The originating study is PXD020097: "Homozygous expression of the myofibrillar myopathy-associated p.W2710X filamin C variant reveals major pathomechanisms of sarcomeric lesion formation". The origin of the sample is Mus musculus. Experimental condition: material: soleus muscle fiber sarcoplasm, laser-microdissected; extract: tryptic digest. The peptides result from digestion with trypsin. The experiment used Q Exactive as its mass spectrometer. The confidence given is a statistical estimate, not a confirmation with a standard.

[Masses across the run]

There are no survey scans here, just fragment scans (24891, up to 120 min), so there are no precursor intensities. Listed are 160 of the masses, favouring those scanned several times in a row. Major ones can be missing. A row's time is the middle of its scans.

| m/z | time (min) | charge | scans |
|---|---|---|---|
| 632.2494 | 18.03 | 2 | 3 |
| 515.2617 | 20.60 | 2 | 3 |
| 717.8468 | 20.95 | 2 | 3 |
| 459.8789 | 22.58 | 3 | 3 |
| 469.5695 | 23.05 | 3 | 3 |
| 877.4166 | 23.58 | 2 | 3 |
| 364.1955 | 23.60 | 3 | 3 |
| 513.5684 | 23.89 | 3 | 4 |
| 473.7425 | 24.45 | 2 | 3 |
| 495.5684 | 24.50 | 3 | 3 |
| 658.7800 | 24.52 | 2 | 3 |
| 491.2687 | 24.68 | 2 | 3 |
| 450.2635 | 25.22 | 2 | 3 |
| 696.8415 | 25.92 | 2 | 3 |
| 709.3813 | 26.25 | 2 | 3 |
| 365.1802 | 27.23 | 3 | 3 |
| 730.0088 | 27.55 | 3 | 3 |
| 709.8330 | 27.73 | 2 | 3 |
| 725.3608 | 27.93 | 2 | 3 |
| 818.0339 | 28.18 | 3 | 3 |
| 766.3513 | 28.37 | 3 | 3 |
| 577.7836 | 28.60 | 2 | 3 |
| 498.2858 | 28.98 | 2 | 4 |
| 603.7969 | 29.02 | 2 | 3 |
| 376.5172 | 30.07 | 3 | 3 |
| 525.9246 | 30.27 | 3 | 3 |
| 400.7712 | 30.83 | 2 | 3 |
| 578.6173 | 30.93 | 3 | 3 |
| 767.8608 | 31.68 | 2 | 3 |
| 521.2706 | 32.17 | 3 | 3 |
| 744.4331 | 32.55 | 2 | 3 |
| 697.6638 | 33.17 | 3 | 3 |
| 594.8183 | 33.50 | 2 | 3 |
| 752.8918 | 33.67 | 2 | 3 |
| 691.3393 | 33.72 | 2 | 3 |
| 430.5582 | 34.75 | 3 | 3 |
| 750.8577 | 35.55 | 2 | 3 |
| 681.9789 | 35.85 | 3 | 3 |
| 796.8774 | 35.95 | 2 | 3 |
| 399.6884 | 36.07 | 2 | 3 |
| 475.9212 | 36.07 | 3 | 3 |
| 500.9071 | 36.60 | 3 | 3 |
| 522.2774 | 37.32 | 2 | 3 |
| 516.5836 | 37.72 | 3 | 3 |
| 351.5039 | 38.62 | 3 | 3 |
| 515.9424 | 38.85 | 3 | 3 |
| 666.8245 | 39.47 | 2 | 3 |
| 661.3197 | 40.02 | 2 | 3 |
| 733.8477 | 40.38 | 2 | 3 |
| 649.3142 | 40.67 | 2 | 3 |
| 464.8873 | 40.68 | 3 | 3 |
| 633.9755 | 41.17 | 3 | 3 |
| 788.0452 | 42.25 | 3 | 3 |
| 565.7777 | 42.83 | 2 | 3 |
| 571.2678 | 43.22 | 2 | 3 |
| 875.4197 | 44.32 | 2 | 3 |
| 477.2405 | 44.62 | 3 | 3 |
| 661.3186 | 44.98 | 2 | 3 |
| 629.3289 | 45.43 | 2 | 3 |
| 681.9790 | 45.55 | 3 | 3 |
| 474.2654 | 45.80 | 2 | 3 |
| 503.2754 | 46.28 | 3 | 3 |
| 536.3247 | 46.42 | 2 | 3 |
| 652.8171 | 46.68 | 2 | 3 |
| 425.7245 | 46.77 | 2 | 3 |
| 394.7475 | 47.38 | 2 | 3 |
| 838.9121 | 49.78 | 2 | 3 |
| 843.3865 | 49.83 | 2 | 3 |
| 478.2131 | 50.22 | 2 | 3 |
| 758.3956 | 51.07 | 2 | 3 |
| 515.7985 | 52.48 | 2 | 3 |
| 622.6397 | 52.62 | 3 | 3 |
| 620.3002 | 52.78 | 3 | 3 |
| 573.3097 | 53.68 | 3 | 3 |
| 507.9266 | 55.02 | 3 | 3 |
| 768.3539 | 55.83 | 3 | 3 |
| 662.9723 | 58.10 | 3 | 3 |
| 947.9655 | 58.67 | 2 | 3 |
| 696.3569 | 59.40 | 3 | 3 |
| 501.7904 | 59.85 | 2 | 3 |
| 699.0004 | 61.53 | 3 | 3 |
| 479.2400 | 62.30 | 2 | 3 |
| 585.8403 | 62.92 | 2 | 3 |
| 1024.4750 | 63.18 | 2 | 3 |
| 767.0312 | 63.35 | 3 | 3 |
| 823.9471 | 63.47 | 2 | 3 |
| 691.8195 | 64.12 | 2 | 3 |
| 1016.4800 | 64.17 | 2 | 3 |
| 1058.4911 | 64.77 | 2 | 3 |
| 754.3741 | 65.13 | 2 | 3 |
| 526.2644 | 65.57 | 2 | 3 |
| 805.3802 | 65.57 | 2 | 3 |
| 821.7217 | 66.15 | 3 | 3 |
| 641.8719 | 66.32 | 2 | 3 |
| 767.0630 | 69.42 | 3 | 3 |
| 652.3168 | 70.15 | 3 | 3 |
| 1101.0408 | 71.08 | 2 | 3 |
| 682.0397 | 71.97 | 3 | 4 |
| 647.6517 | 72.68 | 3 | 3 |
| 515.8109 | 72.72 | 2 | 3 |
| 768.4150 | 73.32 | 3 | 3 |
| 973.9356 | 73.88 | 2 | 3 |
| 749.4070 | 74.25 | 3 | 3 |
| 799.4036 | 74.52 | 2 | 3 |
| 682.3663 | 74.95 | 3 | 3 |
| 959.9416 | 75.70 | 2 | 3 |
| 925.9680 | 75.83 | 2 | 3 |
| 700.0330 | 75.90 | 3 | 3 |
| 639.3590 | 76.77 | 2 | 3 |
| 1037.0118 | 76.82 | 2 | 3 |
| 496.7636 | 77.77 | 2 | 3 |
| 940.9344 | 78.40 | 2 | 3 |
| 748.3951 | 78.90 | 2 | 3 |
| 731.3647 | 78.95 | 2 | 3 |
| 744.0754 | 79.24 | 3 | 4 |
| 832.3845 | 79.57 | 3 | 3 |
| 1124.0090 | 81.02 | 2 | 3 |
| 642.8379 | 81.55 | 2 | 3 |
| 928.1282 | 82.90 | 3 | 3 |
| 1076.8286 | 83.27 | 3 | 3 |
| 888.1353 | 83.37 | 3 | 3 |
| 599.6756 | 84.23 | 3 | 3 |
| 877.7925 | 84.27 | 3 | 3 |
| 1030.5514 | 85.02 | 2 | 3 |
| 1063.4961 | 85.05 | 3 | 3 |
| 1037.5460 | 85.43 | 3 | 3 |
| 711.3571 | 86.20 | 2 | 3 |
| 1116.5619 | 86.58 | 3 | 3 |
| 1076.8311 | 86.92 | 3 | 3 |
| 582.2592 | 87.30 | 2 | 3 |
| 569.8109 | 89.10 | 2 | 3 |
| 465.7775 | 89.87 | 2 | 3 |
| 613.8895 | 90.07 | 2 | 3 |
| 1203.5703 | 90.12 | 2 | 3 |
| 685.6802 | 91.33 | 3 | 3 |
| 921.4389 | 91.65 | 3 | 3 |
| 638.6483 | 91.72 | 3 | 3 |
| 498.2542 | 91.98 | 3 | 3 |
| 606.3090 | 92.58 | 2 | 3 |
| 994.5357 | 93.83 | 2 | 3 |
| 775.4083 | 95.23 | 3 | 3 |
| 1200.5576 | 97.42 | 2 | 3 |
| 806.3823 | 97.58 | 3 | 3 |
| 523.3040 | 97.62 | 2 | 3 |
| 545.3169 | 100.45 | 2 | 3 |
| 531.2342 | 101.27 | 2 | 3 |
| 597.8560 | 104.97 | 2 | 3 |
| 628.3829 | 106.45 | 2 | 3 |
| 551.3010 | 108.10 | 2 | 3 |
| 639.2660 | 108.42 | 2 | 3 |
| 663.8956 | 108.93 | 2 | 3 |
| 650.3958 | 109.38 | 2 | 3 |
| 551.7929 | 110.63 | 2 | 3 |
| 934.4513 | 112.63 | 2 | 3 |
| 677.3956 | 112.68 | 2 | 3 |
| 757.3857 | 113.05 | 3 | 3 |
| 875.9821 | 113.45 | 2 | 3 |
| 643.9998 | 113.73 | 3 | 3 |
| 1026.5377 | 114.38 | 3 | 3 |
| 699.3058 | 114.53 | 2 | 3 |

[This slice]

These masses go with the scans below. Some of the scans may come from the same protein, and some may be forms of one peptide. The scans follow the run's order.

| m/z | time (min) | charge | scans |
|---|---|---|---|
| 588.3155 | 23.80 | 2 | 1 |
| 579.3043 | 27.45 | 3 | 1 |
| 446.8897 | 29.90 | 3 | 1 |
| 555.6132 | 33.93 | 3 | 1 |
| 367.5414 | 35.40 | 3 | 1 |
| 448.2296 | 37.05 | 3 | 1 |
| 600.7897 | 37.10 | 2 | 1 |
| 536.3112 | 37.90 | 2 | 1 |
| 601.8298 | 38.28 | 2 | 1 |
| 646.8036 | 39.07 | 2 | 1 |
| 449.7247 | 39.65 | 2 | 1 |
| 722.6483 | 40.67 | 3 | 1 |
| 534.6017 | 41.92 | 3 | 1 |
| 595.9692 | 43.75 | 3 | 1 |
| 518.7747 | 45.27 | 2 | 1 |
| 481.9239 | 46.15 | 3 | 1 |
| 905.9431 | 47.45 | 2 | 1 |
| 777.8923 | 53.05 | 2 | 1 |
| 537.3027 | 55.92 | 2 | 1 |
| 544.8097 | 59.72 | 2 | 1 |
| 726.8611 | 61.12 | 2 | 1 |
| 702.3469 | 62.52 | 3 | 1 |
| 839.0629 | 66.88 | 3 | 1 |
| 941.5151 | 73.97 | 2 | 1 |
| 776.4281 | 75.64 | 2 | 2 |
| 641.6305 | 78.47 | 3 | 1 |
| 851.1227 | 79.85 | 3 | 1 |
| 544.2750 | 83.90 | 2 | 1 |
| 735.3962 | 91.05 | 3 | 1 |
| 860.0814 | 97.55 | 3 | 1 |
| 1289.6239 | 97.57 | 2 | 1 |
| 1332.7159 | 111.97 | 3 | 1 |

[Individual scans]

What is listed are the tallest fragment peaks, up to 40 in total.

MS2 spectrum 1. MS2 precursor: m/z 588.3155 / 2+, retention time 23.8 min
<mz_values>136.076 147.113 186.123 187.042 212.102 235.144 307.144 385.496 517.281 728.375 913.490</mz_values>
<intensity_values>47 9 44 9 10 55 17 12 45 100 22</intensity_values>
Matched peaks:
147.113 y1 +K
307.144 y2 +C(cam)
517.281 y4 +PI
728.375 y6 +PN
913.490 y8 +GK
235.144 a2
186.123 internal GK
212.102 internal PN
136.076 Imm-Y
Best hit: VYGKPNPIC(cam)K [99%]
Protein: Titin (Ttn, A2ASS6)

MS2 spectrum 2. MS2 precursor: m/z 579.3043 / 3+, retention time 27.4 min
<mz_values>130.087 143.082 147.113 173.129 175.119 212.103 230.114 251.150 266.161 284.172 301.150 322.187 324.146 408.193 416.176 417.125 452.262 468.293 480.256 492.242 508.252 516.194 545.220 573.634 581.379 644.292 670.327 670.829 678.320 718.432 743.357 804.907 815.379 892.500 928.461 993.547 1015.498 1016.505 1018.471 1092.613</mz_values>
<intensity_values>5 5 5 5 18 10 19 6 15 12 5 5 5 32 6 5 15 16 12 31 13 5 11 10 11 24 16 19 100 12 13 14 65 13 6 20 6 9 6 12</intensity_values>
Matched peaks:
147.113 y1 +K
284.172 y2 +H
468.293 y4 +AI
581.379 y5 +L
718.432 y6 +H
892.500 y8 +SS
993.547 y9 +T
1092.613 y10 +V
301.150 b3 +KGD
416.176 b4 +D
545.220 b5 +E
644.292 b6 +V
743.357 b7 +V
1018.471 b10 +TSS
670.327 b13++ +HLA
130.087 y1-NH3
266.161 y2-H2O
573.634 p-NH3+++
322.187 internal HLA
417.125 internal GDDE
670.829 b13++ isotope
Best hit: KGDDEVVTSSHLAIHK [99%]
Protein: Titin (Ttn, A2ASS6)

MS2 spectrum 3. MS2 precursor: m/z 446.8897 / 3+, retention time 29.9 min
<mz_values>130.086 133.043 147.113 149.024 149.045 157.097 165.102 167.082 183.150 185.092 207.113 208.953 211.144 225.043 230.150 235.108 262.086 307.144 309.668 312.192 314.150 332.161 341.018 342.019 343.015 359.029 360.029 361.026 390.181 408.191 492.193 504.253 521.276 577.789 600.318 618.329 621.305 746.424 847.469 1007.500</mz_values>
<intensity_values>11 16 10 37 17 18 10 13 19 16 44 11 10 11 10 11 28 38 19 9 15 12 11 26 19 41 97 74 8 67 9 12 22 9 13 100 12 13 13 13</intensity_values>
Matched peaks:
147.113 y1 +K
307.144 y2 +C(cam)
408.191 y3 +T
521.276 y4 +I
618.329 y5 +P
309.668 y5++
746.424 y6 +K
847.469 y7 +T
1007.500 y8 +C(cam)
504.253 y8++
577.789 y9++ +F
621.305 y10++ +S
185.092 b2 +PS
332.161 b3 +F
492.193 b4 +C(cam)
130.086 y1-NH3
390.181 y3-H2O
600.318 y5-H2O
167.082 b2-H2O
314.150 b3-H2O
157.097 a2
183.150 internal PI-CO
207.113 internal SF-CO
211.144 internal PI
230.150 internal TK
235.108 internal SF
262.086 internal C(cam)T
312.192 internal PIT
133.043 Imm-C(cam)
Best hit: PSFC(cam)TKPITC(cam)K [99%]
Protein: Titin (Ttn, A2ASS6)

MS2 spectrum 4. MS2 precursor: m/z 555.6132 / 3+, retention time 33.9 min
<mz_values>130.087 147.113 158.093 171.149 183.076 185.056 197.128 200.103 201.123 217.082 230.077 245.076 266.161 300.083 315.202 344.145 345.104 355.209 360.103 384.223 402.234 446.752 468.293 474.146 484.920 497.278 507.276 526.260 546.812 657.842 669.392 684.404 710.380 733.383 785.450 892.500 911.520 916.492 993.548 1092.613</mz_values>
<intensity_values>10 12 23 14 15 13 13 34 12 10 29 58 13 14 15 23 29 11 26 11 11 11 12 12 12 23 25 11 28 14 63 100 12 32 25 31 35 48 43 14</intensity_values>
Relative to scan 2, the neutral mass is about 71.07 Da lighter. The peaks in common include scan 2's y1, y4, y8, y9 and y10. Shifted by that mass: scan 2's b3 to 230.077 (b2 here), b4 to 345.104 (b3 here), b5 to 474.146 (b4 here).
Matched peaks:
147.113 y1 +K
468.293 y4 +AIH
892.500 y8
446.752 y8++
993.548 y9 +T
497.278 y9++
1092.613 y10 +V
546.812 y10++
230.077 b2 +(cam)-GD
345.104 b3 +D
474.146 b4 +E
130.087 y1-NH3
266.161 y2-H2O
344.145 internal DEV
360.103 internal DDE
Best hit: (cam)-GDDEVVTSSHLAIHK [60%]; GD(cam)DEVVTSSHLAIHK [10%]
Protein: Titin (Ttn, A2ASS6), if the peptide is right

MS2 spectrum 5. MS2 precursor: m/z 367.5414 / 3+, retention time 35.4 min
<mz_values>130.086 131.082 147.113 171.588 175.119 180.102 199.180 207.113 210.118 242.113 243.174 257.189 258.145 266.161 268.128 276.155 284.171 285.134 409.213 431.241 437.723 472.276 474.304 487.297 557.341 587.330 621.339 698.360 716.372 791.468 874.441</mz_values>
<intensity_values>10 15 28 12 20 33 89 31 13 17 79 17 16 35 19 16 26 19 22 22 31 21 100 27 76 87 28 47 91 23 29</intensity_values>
Matched peaks:
147.113 y1 +K
284.171 y2 +H
431.241 y3 +F
587.330 y4 +K(fo)
716.372 y5 +E
409.213 y6++ +T
874.441 y7 +G
437.723 y7++
130.086 y1-NH3
266.161 y2-H2O
698.360 y5-H2O
199.180 a2
285.134 internal FH
Best hit: LIGTEK(fo)FHK [90%]
Protein: Titin (Ttn, A2ASS6)

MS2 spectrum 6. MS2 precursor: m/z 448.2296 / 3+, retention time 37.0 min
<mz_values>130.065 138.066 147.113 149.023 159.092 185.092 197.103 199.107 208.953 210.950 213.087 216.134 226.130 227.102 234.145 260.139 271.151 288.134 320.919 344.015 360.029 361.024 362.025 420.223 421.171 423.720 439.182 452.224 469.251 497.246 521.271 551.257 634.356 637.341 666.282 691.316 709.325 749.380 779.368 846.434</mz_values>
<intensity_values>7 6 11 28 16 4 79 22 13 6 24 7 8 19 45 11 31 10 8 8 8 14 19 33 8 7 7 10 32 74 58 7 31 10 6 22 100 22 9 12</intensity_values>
Matched peaks:
147.113 y1 +K
234.145 y2 +S
420.223 y3 +W
521.271 y4 +T
634.356 y5 +I
749.380 y6 +D
846.434 y7 +P
423.720 y7++
271.151 b2 +(cam)-GR
497.246 b4 +PE
709.325 b6 +PD
216.134 y2-H2O
691.316 b6-H2O
469.251 a4
185.092 internal PD-CO
199.107 internal PE-CO
213.087 internal PD
227.102 internal PE
260.139 internal TW-CO
288.134 internal TW
439.182 internal PEPD
159.092 Imm-W
Best hit: (cam)-GRPEPDITWSK [70%]
Protein: Titin (Ttn, A2ASS6), if the peptide is right

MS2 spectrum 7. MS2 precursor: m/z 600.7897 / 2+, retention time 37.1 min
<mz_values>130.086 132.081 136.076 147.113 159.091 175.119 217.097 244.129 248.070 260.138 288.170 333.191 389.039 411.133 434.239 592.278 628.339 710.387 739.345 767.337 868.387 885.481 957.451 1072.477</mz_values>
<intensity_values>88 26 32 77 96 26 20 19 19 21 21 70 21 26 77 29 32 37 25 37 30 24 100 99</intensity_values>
Matched peaks:
147.113 y1 +K
333.191 y2 +W
434.239 y3 +T
710.387 y5 +YL
957.451 y7 +SC(cam)
1072.477 y8 +D
244.129 b2 +KD
767.337 b6
868.387 b7 +T
130.086 y1-NH3
739.345 a6
592.278 p-NH3++
248.070 internal SC(cam)
411.133 internal SC(cam)Y
136.076 Imm-Y
159.091 Imm-W
Best hit: KDSC(cam)YLTWK [99%]
Protein: Titin (Ttn, A2ASS6)

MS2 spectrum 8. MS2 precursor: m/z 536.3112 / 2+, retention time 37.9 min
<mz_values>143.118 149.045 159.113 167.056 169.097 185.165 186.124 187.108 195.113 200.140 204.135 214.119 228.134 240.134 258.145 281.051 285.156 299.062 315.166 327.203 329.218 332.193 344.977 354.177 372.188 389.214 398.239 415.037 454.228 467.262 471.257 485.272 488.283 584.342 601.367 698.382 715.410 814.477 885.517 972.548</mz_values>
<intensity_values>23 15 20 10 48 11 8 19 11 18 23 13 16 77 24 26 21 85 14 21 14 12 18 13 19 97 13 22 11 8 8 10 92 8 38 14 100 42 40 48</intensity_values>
Matched peaks:
204.135 y2 +GK
332.193 y3 +Q
389.214 y4 +G
488.283 y5 +V
601.367 y6 +I
715.410 y7 +N
814.477 y8 +V
885.517 y9 +A
972.548 y10 +S
187.108 b2 +VS
258.145 b3 +A
471.257 b5 +VN
584.342 b6 +I
186.124 y2-H2O
315.166 y3-NH3
372.188 y4-NH3
698.382 y7-NH3
169.097 b2-H2O
240.134 b3-H2O
454.228 b5-NH3
159.113 a2
200.140 internal NI-CO
214.119 internal VN
228.134 internal NI
285.156 internal AVN
327.203 internal VNI
398.239 internal AVNI
Best hit: VSAVNIVGQGK [99%]
Protein: Titin (Ttn, A2ASS6)

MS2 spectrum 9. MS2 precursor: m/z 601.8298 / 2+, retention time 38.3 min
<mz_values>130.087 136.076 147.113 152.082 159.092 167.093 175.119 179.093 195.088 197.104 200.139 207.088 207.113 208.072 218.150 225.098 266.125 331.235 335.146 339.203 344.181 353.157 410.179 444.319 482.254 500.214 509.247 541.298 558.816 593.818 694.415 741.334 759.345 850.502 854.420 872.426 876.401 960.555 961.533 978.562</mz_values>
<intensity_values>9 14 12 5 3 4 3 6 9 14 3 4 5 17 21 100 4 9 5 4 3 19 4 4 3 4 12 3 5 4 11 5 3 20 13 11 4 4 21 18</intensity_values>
Matched peaks:
147.113 y1 +K
218.150 y2 +A
331.235 y3 +L
444.319 y4 +L
694.415 y6 +YS
850.502 y8 +GV
978.562 y9 +Q
225.098 b2 +SH
353.157 b3 +Q
410.179 b4 +G
509.247 b5 +V
759.345 b7 +YS
872.426 b8 +L
130.087 y1-NH3
200.139 y2-H2O
960.555 y9-H2O
961.533 y9-NH3
207.088 b2-H2O
335.146 b3-H2O
741.334 b7-H2O
854.420 b8-H2O
197.104 a2
266.125 internal HQ
136.076 Imm-Y
Best hit: SHQGVYSLLAK [99%]
Protein: Titin (Ttn, A2ASS6)

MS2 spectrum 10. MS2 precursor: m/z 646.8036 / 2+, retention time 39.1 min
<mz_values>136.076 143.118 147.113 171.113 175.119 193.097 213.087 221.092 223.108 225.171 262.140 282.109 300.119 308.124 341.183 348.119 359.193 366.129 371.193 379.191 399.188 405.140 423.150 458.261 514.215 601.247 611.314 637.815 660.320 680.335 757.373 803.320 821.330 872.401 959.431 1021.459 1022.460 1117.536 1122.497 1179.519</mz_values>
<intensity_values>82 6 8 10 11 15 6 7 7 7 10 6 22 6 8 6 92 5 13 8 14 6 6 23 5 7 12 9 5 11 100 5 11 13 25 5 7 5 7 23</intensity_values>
Matched peaks:
147.113 y1 +K
262.140 y2 +D
359.193 y3 +P
458.261 y4 +V
660.320 y6 +SD
757.373 y7 +P
379.191 y7++
872.401 y8 +D
959.431 y9 +S
1122.497 y10 +Y
1179.519 y11 +G
171.113 b2 +IG
341.183 y3-H2O
143.118 a2
193.097 internal GY-CO
213.087 internal DP
221.092 internal GY
282.109 internal SDP-H2O
300.119 internal SDP
308.124 internal GYS
348.119 internal YSD-H2O
366.129 internal YSD
399.188 internal PSDV
423.150 internal GYSD
136.076 Imm-Y
Best hit: IGYSDPSDVPDK [99%]
Protein: Titin (Ttn, A2ASS6)

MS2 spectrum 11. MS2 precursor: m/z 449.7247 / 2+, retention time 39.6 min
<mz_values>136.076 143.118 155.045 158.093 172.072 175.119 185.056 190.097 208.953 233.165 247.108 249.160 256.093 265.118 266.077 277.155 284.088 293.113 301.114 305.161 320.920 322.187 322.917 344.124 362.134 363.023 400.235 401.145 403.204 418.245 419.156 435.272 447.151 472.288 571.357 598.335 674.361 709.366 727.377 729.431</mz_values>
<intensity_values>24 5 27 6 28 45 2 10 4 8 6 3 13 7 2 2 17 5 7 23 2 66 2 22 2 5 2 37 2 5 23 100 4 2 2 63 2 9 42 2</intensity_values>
Matched peaks:
175.119 y1 +R
322.187 y2 +F
435.272 y3 +I
598.335 y4 +Y
727.377 y5 +E
172.072 b2 +GN
301.114 b3 +E
158.093 y1-NH3
305.161 y2-NH3
418.245 y3-NH3
709.366 y5-H2O
155.045 b2-NH3
284.088 b3-NH3
447.151 b4-NH3
249.160 internal YI-CO
265.118 internal EY-CO
277.155 internal YI
293.113 internal EY
136.076 Imm-Y
Best hit: GNEYIFR [50%]; GNEYLFR [50%]
Protein: Titin (Ttn, A2ASS6)

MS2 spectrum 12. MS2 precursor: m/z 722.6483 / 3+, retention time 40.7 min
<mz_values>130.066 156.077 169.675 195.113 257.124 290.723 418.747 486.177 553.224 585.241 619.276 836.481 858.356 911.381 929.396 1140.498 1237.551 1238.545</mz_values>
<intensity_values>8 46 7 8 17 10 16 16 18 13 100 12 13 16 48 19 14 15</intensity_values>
Matched peaks:
156.077 y1 +H
257.124 y2 +T
1140.498 y11
1237.551 y12 +P
619.276 y12++
486.177 b4
585.241 b5 +V
858.356 b7 +SW
929.396 b8 +A
911.381 b8-H2O
195.113 internal PP
553.224 internal PPEND
1238.545 y12 isotope
Best hit: TSC(cam)HVSWAPPENDGGSQVTH [90%]
Protein: Titin (Ttn, A2ASS6)

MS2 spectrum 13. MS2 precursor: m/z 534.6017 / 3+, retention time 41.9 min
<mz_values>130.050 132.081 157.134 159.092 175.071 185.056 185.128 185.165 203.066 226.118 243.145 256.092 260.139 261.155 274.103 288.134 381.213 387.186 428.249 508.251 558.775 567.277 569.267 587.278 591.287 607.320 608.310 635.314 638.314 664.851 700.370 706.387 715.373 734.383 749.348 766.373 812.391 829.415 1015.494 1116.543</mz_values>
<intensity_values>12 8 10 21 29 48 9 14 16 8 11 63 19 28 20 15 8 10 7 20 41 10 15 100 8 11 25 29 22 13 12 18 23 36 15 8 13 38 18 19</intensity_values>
Matched peaks:
261.155 y3 +GGK
587.278 y6 +PND
715.373 y7 +K
829.415 y8 +N
1015.494 y9 +W
508.251 y9++
1116.543 y10 +T
558.775 y10++
608.310 y11++ +V
664.851 y12++ +L
700.370 y13++ +A
203.066 b2 +DS
274.103 b3 +A
387.186 b4 +L
243.145 y3-H2O
569.267 y6-H2O
812.391 y8-NH3
185.056 b2-H2O
256.092 b3-H2O
175.071 a2
157.134 internal AL-CO
185.128 internal AL
260.139 internal TW-CO
288.134 internal TW
159.092 Imm-W
Best hit: DSALVTWNKPNDGGK [99%]
Protein: Titin (Ttn, A2ASS6)

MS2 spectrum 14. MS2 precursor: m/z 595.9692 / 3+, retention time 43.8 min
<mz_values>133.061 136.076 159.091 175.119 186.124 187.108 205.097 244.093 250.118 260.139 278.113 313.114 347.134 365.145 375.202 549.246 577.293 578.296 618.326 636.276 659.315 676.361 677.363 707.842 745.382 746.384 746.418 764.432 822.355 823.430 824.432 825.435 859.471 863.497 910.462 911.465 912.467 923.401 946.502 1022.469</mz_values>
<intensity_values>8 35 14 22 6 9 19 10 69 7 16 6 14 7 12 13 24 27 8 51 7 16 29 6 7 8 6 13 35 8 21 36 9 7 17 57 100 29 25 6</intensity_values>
Matched peaks:
175.119 y1 +R
549.246 y4 +MNE
636.276 y5 +S
822.355 y6 +W
923.401 y7 +T
1022.469 y8 +V
659.315 y11++ +PPT
707.842 y12++ +P
187.108 b2 +VS
764.432 b8
863.497 b9 +V
746.418 b8-H2O
159.091 Imm-W
Best hit: VSGKPPPTVTWSMNER [99%]
Protein: Titin (Ttn, A2ASS6)

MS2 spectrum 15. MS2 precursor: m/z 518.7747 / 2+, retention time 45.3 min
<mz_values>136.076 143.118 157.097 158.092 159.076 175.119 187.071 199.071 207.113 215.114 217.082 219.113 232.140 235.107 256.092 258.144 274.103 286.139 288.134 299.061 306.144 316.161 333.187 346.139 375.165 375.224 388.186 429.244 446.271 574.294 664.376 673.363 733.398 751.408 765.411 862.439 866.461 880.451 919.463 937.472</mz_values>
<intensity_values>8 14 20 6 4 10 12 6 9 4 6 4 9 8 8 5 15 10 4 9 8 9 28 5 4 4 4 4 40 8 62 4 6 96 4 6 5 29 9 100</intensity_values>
Matched peaks:
175.119 y1 +R
232.140 y2 +G
333.187 y3 +T
446.271 y4 +L
664.376 y6 +FA
751.408 y7 +S
880.451 y8 +E
937.472 y9 +G
157.097 b2 +VG
286.139 b3 +E
158.092 y1-NH3
215.114 y2-NH3
316.161 y3-NH3
429.244 y4-NH3
733.398 y7-H2O
919.463 y9-H2O
258.144 a3
159.076 internal TG
187.071 internal GE
199.071 internal ES-H2O
207.113 internal SF-CO
217.082 internal ES
219.113 internal FA
235.107 internal SF
256.092 internal GES-H2O
274.103 internal GES
288.134 internal SFA-H2O
306.144 internal SFA
Best hit: VGESFALTGR [99%]
Protein: Titin (Ttn, A2ASS6)

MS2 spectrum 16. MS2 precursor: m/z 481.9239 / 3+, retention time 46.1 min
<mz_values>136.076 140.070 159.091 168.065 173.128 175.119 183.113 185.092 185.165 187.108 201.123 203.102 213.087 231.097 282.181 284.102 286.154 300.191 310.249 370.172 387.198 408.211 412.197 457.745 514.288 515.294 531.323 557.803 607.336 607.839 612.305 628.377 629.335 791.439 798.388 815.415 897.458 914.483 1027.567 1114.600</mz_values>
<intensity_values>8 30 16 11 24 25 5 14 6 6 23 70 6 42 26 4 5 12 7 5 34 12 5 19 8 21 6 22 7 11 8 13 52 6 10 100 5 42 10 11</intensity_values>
Matched peaks:
175.119 y1 +R
387.198 y3 +PD
515.294 y4 +K
629.335 y5 +N
408.211 y6++ +W
914.483 y7 +V
457.745 y7++
1027.567 y8 +L
514.288 y8++
1114.600 y9 +S
557.803 y9++
607.336 y10++ +V
231.097 b2 +TE
370.172 y3-NH3
612.305 y5-NH3
798.388 y6-NH3
897.458 y7-NH3
213.087 b2-H2O
203.102 a2
173.128 internal SL-CO
183.113 internal SL-H2O
187.108 internal VS
201.123 internal SL
282.181 internal VSL-H2O
286.154 internal VW
300.191 internal VSL
159.091 Imm-W
Best hit: TEVSLVWNKPDR [99%]
Protein: Titin (Ttn, A2ASS6)

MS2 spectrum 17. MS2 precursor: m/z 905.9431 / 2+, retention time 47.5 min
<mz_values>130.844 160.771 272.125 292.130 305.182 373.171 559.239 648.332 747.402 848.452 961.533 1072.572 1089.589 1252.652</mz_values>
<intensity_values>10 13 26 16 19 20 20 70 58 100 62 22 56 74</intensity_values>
Matched peaks:
305.182 y3 +GTK
648.332 y7
747.402 y8 +V
848.452 y9 +T
961.533 y10 +L
1089.589 y11 +Q
1252.652 y12 +Y
272.125 b2 +K(fo)D
373.171 b3 +T
559.239 b5 +GE
1072.572 y11-NH3
292.130 internal YQ
Best hit: K(fo)DTGEYQLTVSNAAGTK [55%]; (fo)-KDTGEYQLTVSNAAGTK [35%]
Protein: Titin (Ttn, A2ASS6)

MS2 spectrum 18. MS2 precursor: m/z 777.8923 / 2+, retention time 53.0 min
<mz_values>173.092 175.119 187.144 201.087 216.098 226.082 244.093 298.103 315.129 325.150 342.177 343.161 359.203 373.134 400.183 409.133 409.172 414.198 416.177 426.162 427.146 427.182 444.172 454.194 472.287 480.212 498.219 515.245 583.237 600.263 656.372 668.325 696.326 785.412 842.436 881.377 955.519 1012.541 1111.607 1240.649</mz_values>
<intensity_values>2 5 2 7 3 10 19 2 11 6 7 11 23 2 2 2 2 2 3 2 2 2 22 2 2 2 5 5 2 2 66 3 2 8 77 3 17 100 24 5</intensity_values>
Matched peaks:
175.119 y1 +R
359.203 y3 +PS
472.287 y4 +L
656.372 y6 +PS
785.412 y7 +E
842.436 y8 +G
955.519 y9 +I
1012.541 y10 +G
1111.607 y11 +V
1240.649 y12 +E
201.087 b2 +AE
315.129 b3 +N
444.172 b4 +E
600.263 b6 +VG
342.177 y3-NH3
298.103 b3-NH3
426.162 b4-H2O
427.146 b4-NH3
583.237 b6-NH3
173.092 a2
416.177 a4
216.098 internal EN-CO
226.082 internal EN-H2O
244.093 internal EN
325.150 internal NEV-H2O
343.161 internal NEV
373.134 internal ENE
400.183 internal NEVG
Best hit: AENEVGIGEPSLPSR [99%]
Protein: Titin (Ttn, A2ASS6)

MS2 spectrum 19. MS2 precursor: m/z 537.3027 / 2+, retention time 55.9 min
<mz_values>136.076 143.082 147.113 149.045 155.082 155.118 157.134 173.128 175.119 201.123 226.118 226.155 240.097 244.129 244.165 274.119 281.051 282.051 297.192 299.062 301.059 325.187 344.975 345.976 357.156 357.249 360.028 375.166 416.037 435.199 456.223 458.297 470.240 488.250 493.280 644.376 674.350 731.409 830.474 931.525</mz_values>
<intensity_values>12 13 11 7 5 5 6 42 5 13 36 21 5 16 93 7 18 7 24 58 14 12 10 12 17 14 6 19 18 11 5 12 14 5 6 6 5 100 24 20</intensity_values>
Matched peaks:
147.113 y1 +K
244.165 y2 +P
357.249 y3 +L
458.297 y4 +T
644.376 y5 +W
731.409 y6 +S
830.474 y7 +V
931.525 y8 +T
143.082 b2 +AA
244.129 b3 +T
226.155 y2-H2O
226.118 b3-H2O
325.187 b4-H2O
173.128 internal TV-CO
201.123 internal TV
274.119 internal SW
357.156 internal SWT-H2O
375.166 internal SWT
488.250 internal SWTL
Best hit: AATVSWTLPK [99%]
Protein: Titin (Ttn, A2ASS6)

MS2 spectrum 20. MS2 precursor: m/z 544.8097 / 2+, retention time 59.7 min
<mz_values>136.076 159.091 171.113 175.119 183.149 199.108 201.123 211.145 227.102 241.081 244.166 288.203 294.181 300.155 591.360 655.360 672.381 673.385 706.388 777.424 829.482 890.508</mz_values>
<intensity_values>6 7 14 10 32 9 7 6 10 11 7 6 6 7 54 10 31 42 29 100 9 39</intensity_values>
Matched peaks:
175.119 y1 +R
591.360 y4 +LK(fo)F
706.388 y5 +D
777.424 y6 +A
890.508 y7 +I
199.108 b2 +TP
294.181 b3-H2O
171.113 a2
183.149 internal PI-CO
211.145 internal PI
300.155 internal IAD
Best hit: TPIADLK(fo)FR [90%]
Protein: Titin (Ttn, A2ASS6)

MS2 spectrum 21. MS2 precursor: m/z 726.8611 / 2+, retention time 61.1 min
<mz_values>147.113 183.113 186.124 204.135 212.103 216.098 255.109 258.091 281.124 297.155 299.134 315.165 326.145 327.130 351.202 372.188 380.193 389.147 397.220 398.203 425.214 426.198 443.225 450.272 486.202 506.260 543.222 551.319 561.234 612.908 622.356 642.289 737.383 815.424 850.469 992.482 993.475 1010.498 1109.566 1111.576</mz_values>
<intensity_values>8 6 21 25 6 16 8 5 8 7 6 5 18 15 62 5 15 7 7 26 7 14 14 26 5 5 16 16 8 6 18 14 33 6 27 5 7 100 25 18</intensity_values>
Matched peaks:
147.113 y1 +K
204.135 y2 +G
351.202 y3 +F
450.272 y4 +V
551.319 y5 +T
622.356 y6 +A
737.383 y7 +D
850.469 y8 +L
1010.498 y9 +C(cam)
1109.566 y10 +V
443.225 b5
186.124 y2-H2O
992.482 y9-H2O
993.475 y9-NH3
212.103 b3-H2O
326.145 b4-H2O
327.130 b4-NH3
425.214 b5-H2O
426.198 b5-NH3
216.098 internal TN
297.155 internal TNV-H2O
315.165 internal TNV
372.188 internal GTNV
389.147 internal C(cam)LD
Best hit: AGTNVC(cam)LDATVFGK [99%]
Protein: Titin (Ttn, A2ASS6)

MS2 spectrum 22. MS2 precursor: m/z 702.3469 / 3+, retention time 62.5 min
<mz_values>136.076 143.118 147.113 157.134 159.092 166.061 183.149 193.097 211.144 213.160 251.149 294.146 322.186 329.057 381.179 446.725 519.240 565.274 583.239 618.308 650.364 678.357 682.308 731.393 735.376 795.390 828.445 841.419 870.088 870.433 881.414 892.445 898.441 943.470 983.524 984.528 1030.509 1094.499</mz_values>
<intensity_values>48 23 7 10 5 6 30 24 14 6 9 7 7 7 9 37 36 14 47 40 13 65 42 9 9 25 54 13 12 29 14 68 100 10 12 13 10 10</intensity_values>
Matched peaks:
147.113 y1 +K
294.146 y2 +M(ox)
381.179 y3 +S
583.239 y5 +SD
682.308 y6 +V
795.390 y7 +L
892.445 y8 +P
446.725 y8++
1094.499 y10 +SD
251.149 b2 +IH
322.186 b3 +A
565.274 b5 +EN
678.357 b6 +L
841.419 b7 +Y
898.441 b8 +G
519.240 y5-CH4SO
618.308 y6-CH4SO
731.393 y7-CH4SO
828.445 y8-CH4SO
943.470 y9-CH4SO
1030.509 y10-CH4SO
881.414 b8-NH3
650.364 a6
183.149 internal PL-CO
211.144 internal PL
213.160 internal LV
136.076 Imm-Y
Best hit: IHAENLYGISDPLVSDSM(ox)K [99%]
Protein: Titin (Ttn, A2ASS6)

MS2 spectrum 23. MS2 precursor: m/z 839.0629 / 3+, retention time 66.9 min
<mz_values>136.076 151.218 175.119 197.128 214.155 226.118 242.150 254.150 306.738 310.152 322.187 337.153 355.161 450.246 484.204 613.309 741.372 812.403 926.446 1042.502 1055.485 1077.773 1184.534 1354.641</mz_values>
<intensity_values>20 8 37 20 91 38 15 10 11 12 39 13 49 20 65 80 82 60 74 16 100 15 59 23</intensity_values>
Matched peaks:
175.119 y1 +R
322.187 y2 +F
450.246 y3 +Q
613.309 y4 +Y
741.372 y5 +Q
812.403 y6 +A
926.446 y7 +N
1055.485 y8 +E
1184.534 y9 +E
1354.641 y11 +GL
242.150 b2 +QI
214.155 a2
226.118 internal PQ
337.153 internal PQE-H2O
355.161 internal PQE
484.204 internal PQEE
136.076 Imm-Y
Best hit: QIPQEEYTATGLEENAQYQFR [99%]
Protein: Titin (Ttn, A2ASS6)

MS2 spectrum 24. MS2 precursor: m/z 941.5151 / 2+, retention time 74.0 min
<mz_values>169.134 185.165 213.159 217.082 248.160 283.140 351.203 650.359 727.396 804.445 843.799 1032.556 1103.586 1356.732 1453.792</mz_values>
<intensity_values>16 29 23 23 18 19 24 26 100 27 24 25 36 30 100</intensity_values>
Matched peaks:
248.160 y2 +TK
804.445 y7
1032.556 y9 +DL
1103.586 y10 +A
650.359 y12++ +PV
1356.732 y13 +G
1453.792 y14 +P
727.396 y14++
213.159 b2 +VL
185.165 a2
217.082 internal DT
351.203 internal PGPV
Best hit: VLDTPGPVADLK(fo)VSDVTK [35%]
Protein: Titin (Ttn, A2ASS6), if the peptide is right

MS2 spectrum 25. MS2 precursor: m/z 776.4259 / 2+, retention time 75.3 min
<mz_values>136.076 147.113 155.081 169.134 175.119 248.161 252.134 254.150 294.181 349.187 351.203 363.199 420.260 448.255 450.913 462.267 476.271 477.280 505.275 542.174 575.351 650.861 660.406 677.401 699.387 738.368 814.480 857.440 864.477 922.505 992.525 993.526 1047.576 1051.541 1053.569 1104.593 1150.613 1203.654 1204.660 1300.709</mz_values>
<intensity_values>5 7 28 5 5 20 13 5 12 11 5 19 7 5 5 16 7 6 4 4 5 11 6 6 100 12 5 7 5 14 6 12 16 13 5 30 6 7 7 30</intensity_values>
Matched peaks:
147.113 y1 +K
248.161 y2 +T
476.271 y4 +EV
738.368 y6 +FD
1047.576 y9 +PVI
1104.593 y10 +G
1203.654 y11 +V
1300.709 y12 +P
650.861 y12++
699.387 y13++ +P
155.081 b2 +PG
252.134 b3 +P
349.187 b4 +P
448.255 b5 +V
505.275 b6 +G
814.480 b9 +PVI
420.260 a5
477.280 a6
254.150 internal PVG
294.181 internal PPV
351.203 internal GPPV
1204.660 y11 isotope
Best hit: PGPPVGPVIFDEVTK [99%]
Protein: Titin (Ttn, A2ASS6)

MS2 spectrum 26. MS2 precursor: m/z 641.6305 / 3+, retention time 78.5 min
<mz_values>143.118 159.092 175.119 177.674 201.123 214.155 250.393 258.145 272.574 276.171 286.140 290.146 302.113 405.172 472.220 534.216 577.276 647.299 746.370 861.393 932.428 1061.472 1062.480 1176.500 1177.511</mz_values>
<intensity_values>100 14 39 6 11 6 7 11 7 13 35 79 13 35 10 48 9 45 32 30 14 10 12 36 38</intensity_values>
Matched peaks:
175.119 y1 +R
290.146 y2 +D
405.172 y3 +D
534.216 y4 +E
647.299 y5 +L
746.370 y6 +V
861.393 y7 +D
932.428 y8 +A
1061.472 y9 +E
1176.500 y10 +D
286.140 b2 +(cam)-ID
472.220 b3 +W
1062.480 b8
1177.511 b9 +D
143.118 a1
258.145 a2
276.171 internal FK
302.113 internal DW
577.276 internal DWFK
159.092 Imm-W
Best hit: (cam)-IDWFKDEADVLEDDR [75%]
Protein: Titin (Ttn, A2ASS6), if the peptide is right

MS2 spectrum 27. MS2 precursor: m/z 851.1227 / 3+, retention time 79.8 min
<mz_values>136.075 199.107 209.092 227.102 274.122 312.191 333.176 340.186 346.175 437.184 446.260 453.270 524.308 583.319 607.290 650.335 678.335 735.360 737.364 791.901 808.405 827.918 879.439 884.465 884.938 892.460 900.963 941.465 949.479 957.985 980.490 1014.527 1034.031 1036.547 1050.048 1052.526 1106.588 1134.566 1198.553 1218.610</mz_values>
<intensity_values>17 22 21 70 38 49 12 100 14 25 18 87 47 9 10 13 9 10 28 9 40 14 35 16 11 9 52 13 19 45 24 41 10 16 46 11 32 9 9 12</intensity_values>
Matched peaks:
333.176 y3 +ADK
446.260 y4 +I
583.319 y5 +H
1036.547 y9
900.963 y16++
957.985 y17++ +N
1014.527 y18++ +I
1050.048 y19++ +A
1106.588 y20++ +L
227.102 b2 +(fo)-TP
340.186 b3 +I
453.270 b4 +L
524.308 b5 +A
949.479 y17-NH3++
209.092 b2-H2O
199.107 a2
312.191 a3
Best hit: (fo)-TPILAINPIDRPGEPENLHIADK [40%]
Protein: Titin (Ttn, A2ASS6), if the peptide is right

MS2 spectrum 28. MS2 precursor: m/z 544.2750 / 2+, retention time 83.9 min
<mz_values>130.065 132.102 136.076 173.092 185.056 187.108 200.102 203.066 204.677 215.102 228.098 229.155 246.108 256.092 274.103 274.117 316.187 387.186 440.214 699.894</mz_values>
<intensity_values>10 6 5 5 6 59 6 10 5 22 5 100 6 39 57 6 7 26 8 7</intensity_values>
Matched peaks:
132.102 y1 +L
229.155 y2 +P
316.187 y3 +S
215.102 b2 +DV
387.186 b4 +AT
440.214 b5-H2O
187.108 a2
173.092 internal AT
200.102 internal AQ
274.117 internal WS
Best hit: DVATAQWSPL [99%]
Protein: Titin (Ttn, A2ASS6)

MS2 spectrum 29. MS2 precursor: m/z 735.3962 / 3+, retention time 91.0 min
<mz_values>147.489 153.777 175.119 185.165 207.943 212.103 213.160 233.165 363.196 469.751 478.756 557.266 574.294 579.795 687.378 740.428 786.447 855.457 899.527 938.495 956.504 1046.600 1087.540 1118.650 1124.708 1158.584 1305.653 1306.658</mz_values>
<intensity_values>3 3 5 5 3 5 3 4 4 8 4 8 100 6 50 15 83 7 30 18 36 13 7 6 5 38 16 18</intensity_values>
Matched peaks:
175.119 y1 +R
363.196 y3 +ST
574.294 y5 +PN
687.378 y6 +I
786.447 y7 +V
899.527 y8 +L
1046.600 y9 +F
740.428 b7
855.457 b8 +D
956.504 b9 +T
478.756 b9++
1087.540 b10 +M
1158.584 b11 +A
579.795 b11++
1305.653 b12 +F
557.266 y5-NH3
938.495 b9-H2O
469.751 b9-H2O++
185.165 internal LV-CO
212.103 internal PN
213.160 internal LV
1306.658 b12 isotope
Best hit: KGQVDLVDTMAFLVIPNSTR [99%]
Protein: Titin (Ttn, A2ASS6)

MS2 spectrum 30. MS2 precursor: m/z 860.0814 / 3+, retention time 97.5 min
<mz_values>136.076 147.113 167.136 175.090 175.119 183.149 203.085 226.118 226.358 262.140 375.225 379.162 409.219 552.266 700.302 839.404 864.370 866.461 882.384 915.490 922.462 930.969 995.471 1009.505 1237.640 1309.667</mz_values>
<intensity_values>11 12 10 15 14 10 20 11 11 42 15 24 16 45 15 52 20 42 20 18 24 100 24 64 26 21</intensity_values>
Matched peaks:
147.113 y1 +K
262.140 y2 +D
375.225 y3 +I
866.461 y7
1309.667 y12
930.969 y17++
203.085 b2 +AM
922.462 y17-NH3++
700.302 b6-H2O
175.090 a2
379.162 internal TNY
552.266 internal PPLED
136.076 Imm-Y
Best hit: AMLSWEPPLEDGGSEITNYIIDK [90%]
Protein: Titin (Ttn, A2ASS6)

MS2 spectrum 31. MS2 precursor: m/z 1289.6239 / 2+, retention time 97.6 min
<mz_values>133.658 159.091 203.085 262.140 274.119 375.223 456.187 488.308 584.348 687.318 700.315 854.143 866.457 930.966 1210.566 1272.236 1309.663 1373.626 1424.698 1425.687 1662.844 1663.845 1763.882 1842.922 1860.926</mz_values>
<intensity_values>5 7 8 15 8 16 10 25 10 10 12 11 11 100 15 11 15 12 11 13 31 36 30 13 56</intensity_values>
Same neutral mass as scan 30, at another charge and at about the same time. Shared peaks include that scan's b2, y2, y3, y7, y12 and y17++.
Matched peaks:
262.140 y2 +DK
375.223 y3 +I
488.308 y4 +I
866.457 y7 +TNY
1309.663 y12
1424.698 y13 +D
1763.882 y16 +PLE
1860.926 y17 +P
930.966 y17++
203.085 b2 +AM
1842.922 y17-H2O
700.315 b6-H2O
274.119 internal SW
159.091 Imm-W
Best hit: AMLSWEPPLEDGGSEITNYIIDK [90%]
Protein: Titin (Ttn, A2ASS6)

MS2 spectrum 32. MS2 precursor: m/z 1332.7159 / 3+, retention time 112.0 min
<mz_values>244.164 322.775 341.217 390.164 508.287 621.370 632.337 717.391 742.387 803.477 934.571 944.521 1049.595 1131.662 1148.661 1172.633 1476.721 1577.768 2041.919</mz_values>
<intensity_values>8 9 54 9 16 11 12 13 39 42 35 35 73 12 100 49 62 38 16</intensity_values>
Matched peaks:
244.164 y2 +PK
341.217 y3 +P
742.387 y6 +SWQ
1476.721 y12
1577.768 y13 +T
508.287 b5
621.370 b6 +L
934.571 b9 +TVL
1049.595 b10 +D
1148.661 b11 +V
803.477 b8-H2O
390.164 internal PEY
Best hit: TVAVHLTVLDVPGPPTGPINILDVTPEYMTISWQPPK [90%]
Protein: Titin (Ttn, A2ASS6)

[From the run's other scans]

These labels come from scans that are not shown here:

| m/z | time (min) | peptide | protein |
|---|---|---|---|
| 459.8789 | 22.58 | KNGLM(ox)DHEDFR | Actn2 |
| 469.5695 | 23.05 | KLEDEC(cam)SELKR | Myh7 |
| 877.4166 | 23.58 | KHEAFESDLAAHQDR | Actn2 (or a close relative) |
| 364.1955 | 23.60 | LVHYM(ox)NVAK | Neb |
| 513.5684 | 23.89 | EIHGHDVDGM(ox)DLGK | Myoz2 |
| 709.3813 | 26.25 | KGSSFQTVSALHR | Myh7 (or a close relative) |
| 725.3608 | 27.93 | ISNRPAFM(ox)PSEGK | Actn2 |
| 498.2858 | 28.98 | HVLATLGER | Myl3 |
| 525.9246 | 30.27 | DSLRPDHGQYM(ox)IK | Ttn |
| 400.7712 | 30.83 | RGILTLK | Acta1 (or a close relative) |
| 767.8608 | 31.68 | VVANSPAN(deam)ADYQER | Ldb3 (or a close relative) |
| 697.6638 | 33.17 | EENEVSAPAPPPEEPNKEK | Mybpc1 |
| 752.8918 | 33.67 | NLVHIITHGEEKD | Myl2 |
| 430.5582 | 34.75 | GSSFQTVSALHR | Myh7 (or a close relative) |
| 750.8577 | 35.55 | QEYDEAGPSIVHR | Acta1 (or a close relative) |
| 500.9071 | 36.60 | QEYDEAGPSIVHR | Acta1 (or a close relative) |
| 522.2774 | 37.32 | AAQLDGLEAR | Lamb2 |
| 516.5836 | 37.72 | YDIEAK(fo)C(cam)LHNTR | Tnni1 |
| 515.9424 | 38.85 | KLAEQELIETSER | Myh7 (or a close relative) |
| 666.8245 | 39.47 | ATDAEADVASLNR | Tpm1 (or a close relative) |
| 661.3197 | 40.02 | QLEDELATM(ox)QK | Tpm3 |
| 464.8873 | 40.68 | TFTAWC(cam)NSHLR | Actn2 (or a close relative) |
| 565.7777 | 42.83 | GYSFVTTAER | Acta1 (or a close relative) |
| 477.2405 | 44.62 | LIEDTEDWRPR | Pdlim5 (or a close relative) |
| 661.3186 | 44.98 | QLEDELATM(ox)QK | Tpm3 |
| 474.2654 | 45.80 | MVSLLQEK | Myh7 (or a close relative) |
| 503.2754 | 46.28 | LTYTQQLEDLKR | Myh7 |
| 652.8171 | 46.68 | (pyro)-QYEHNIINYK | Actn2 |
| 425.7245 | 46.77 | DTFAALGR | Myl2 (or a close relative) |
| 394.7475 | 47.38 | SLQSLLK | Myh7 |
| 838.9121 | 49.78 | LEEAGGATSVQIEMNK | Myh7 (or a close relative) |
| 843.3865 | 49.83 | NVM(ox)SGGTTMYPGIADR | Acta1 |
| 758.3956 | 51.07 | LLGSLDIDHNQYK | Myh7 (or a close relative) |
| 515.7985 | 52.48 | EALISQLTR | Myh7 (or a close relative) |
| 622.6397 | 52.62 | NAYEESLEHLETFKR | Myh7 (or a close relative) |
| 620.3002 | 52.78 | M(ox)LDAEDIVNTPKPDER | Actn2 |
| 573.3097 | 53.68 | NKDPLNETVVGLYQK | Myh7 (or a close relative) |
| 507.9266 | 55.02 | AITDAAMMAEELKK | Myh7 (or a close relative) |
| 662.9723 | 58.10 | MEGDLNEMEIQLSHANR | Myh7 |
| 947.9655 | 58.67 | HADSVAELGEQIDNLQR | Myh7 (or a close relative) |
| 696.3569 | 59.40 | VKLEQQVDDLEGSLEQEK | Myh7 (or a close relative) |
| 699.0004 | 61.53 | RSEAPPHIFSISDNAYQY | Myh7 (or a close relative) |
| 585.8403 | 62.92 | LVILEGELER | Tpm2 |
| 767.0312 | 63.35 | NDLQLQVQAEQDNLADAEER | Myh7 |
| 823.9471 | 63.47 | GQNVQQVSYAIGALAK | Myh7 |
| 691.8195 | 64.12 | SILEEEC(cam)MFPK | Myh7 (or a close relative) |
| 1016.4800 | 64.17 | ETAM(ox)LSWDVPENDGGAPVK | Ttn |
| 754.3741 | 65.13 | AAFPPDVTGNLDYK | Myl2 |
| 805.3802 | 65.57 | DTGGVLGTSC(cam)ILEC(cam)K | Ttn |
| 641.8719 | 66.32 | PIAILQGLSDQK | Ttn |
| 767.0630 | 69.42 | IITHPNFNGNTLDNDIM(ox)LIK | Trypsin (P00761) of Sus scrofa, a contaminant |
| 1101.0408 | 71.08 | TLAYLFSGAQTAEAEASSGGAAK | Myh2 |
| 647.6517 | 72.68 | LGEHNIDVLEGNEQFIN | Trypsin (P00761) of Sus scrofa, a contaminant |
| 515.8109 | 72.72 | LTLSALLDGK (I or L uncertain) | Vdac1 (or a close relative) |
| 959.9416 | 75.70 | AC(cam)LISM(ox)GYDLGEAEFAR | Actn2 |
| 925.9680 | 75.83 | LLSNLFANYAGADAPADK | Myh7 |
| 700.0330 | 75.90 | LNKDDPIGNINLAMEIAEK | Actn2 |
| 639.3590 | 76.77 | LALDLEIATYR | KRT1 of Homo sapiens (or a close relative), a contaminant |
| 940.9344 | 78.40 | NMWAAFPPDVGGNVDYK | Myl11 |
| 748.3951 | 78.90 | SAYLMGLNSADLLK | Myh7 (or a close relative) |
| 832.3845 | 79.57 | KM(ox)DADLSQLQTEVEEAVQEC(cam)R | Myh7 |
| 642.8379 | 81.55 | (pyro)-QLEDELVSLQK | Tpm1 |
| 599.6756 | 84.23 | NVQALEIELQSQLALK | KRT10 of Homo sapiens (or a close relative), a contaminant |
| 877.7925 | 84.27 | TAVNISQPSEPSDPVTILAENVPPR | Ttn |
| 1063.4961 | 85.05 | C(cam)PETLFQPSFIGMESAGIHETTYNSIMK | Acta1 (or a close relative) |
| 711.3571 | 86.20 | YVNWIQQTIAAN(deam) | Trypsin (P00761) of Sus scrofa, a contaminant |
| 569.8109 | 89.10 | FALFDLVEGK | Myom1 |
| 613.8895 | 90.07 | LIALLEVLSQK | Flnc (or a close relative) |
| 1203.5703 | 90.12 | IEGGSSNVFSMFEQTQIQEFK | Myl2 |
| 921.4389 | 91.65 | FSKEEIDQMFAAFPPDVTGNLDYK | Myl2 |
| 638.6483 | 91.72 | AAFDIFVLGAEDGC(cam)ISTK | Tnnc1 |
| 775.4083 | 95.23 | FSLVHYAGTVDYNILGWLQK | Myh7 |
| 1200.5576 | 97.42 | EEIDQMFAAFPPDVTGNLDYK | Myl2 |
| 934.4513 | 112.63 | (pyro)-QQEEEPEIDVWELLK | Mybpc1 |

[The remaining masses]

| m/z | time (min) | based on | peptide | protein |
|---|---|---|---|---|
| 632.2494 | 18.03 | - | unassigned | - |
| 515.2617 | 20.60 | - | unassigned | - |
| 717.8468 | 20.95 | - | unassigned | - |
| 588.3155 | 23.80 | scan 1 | VYGKPNPIC(cam)K | Ttn |
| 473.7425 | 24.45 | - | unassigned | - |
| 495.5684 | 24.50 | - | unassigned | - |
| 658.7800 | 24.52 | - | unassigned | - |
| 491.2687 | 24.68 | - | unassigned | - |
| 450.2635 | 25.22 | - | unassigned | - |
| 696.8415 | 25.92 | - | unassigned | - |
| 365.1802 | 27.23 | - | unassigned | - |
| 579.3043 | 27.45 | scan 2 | KGDDEVVTSSHLAIHK | Ttn |
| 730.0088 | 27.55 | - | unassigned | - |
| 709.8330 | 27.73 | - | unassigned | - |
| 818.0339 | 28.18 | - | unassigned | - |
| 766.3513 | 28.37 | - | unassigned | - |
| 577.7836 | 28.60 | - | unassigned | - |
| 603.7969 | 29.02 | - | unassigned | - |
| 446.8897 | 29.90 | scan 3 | PSFC(cam)TKPITC(cam)K | Ttn |
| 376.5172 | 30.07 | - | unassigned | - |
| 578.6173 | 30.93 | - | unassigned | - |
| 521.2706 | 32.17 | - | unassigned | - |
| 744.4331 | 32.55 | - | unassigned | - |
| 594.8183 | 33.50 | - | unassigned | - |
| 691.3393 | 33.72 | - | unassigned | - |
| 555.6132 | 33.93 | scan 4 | (cam)-GDDEVVTSSHLAIHK (uncertain) | Ttn, if the peptide is right |
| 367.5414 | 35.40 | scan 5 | LIGTEK(fo)FHK | Ttn |
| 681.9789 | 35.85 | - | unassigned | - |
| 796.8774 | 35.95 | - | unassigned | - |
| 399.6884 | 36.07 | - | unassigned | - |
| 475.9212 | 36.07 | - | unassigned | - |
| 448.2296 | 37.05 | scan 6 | (cam)-GRPEPDITWSK (uncertain) | Ttn, if the peptide is right |
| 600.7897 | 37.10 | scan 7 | KDSC(cam)YLTWK | Ttn |
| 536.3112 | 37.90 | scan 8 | VSAVNIVGQGK | Ttn |
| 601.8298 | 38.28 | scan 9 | SHQGVYSLLAK | Ttn |
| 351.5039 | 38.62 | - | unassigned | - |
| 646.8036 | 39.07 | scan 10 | IGYSDPSDVPDK | Ttn |
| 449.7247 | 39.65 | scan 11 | GNEYIFR (I or L uncertain) | Ttn |
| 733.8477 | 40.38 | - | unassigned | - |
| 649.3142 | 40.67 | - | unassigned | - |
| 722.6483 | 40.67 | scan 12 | TSC(cam)HVSWAPPENDGGSQVTH | Ttn |
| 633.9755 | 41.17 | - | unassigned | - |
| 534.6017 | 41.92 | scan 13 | DSALVTWNKPNDGGK | Ttn |
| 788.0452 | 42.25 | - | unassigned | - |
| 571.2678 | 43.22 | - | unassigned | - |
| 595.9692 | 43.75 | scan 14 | VSGKPPPTVTWSMNER | Ttn |
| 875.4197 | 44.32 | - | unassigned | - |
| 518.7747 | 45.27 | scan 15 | VGESFALTGR | Ttn |
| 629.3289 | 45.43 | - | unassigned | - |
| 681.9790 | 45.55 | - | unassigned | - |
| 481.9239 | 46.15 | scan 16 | TEVSLVWNKPDR | Ttn |
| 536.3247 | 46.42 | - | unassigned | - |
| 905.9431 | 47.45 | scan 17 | K(fo)DTGEYQLTVSNAAGTK (site uncertain) | Ttn |
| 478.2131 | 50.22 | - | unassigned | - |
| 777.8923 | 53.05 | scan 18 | AENEVGIGEPSLPSR | Ttn |
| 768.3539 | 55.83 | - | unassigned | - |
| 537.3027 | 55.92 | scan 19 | AATVSWTLPK | Ttn |
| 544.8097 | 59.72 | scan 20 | TPIADLK(fo)FR | Ttn |
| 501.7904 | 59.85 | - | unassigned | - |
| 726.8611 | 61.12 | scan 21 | AGTNVC(cam)LDATVFGK | Ttn |
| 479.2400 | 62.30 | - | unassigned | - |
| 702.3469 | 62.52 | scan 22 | IHAENLYGISDPLVSDSM(ox)K | Ttn |
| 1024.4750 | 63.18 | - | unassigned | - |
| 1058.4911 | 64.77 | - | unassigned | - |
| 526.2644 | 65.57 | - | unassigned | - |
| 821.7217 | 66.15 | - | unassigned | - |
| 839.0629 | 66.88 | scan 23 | QIPQEEYTATGLEENAQYQFR | Ttn |
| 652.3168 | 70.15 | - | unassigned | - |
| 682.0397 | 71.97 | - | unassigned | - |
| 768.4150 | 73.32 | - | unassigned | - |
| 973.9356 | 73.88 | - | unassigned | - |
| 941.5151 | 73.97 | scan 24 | VLDTPGPVADLK(fo)VSDVTK (only a guess) | Ttn, if the peptide is right |
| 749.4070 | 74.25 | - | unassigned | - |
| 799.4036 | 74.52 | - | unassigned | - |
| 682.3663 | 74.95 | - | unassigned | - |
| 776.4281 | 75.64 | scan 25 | PGPPVGPVIFDEVTK | Ttn |
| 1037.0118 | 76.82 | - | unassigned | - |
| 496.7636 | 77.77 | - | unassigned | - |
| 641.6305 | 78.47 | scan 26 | (cam)-IDWFKDEADVLEDDR (uncertain) | Ttn, if the peptide is right |
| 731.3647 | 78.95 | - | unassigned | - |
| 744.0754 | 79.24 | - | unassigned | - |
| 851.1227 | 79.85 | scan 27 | (fo)-TPILAINPIDRPGEPENLHIADK (only a guess) | Ttn, if the peptide is right |
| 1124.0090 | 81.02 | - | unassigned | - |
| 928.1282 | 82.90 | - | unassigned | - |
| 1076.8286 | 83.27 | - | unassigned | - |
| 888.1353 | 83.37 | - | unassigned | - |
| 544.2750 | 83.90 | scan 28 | DVATAQWSPL | Ttn |
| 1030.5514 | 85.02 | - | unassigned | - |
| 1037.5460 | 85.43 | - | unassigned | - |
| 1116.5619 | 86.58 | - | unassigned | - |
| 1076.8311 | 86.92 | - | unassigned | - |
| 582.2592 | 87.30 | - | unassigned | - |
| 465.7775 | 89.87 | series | probably a PEG-type polymer or detergent, one of a series with steps of C2H4O | - |
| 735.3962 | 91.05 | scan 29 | KGQVDLVDTMAFLVIPNSTR | Ttn |
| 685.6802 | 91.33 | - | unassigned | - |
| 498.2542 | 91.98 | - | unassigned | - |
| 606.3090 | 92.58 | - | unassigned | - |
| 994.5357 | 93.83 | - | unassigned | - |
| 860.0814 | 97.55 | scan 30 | AMLSWEPPLEDGGSEITNYIIDK | Ttn |
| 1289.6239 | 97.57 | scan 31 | AMLSWEPPLEDGGSEITNYIIDK | Ttn |
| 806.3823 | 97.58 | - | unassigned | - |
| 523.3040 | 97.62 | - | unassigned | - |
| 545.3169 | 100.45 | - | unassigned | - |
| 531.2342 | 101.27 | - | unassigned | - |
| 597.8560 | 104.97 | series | probably a PEG-type polymer or detergent, one of a series with steps of C2H4O | - |
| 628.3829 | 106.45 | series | probably a PEG-type polymer or detergent, one of a series with steps of C2H4O | - |
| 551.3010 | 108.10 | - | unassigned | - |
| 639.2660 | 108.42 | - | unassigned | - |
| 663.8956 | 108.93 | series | probably a PEG-type polymer or detergent, one of a series with steps of C2H4O | - |
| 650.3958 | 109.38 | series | probably a PEG-type polymer or detergent, one of a series with steps of C2H4O | - |
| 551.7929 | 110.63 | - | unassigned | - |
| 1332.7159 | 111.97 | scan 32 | TVAVHLTVLDVPGPPTGPINILDVTPEYMTISWQPPK | Ttn |
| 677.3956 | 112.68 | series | probably a PEG-type polymer or detergent, one of a series with steps of C2H4O | - |
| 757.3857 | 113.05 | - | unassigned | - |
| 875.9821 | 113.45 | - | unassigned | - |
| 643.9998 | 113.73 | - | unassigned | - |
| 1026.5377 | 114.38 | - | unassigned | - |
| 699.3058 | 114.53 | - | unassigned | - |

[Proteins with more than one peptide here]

- Scans 1, 2, 3, 5, 7, 8, 9, 10, 11, 12, 13, 14, 15, 16, 17, 18, 19, 20, 21, 22, 23, 25, 28, 29, 30, 31 and 32: 26 peptides of Titin (Ttn, A2ASS6). These scans cover residues 18337-18352, 18377-18387, 18546-18554, 18580-18601, 18621-18630, 18701-18715, 18775-18793, 18815-18829, 19112-19120, 19139-19148, 19213-19224, 19365-19418, 19508-19517, 19544-19552, 20152-20158, 20261-20275, 20440-20459, 20502-20521, 20711-20720, 20723-20738, 21034-21054, 21098-21111, 21194-21216 and 21459-21470 of its 35213 residues. Scans 4, 6, 24, 26 and 27 may belong here too.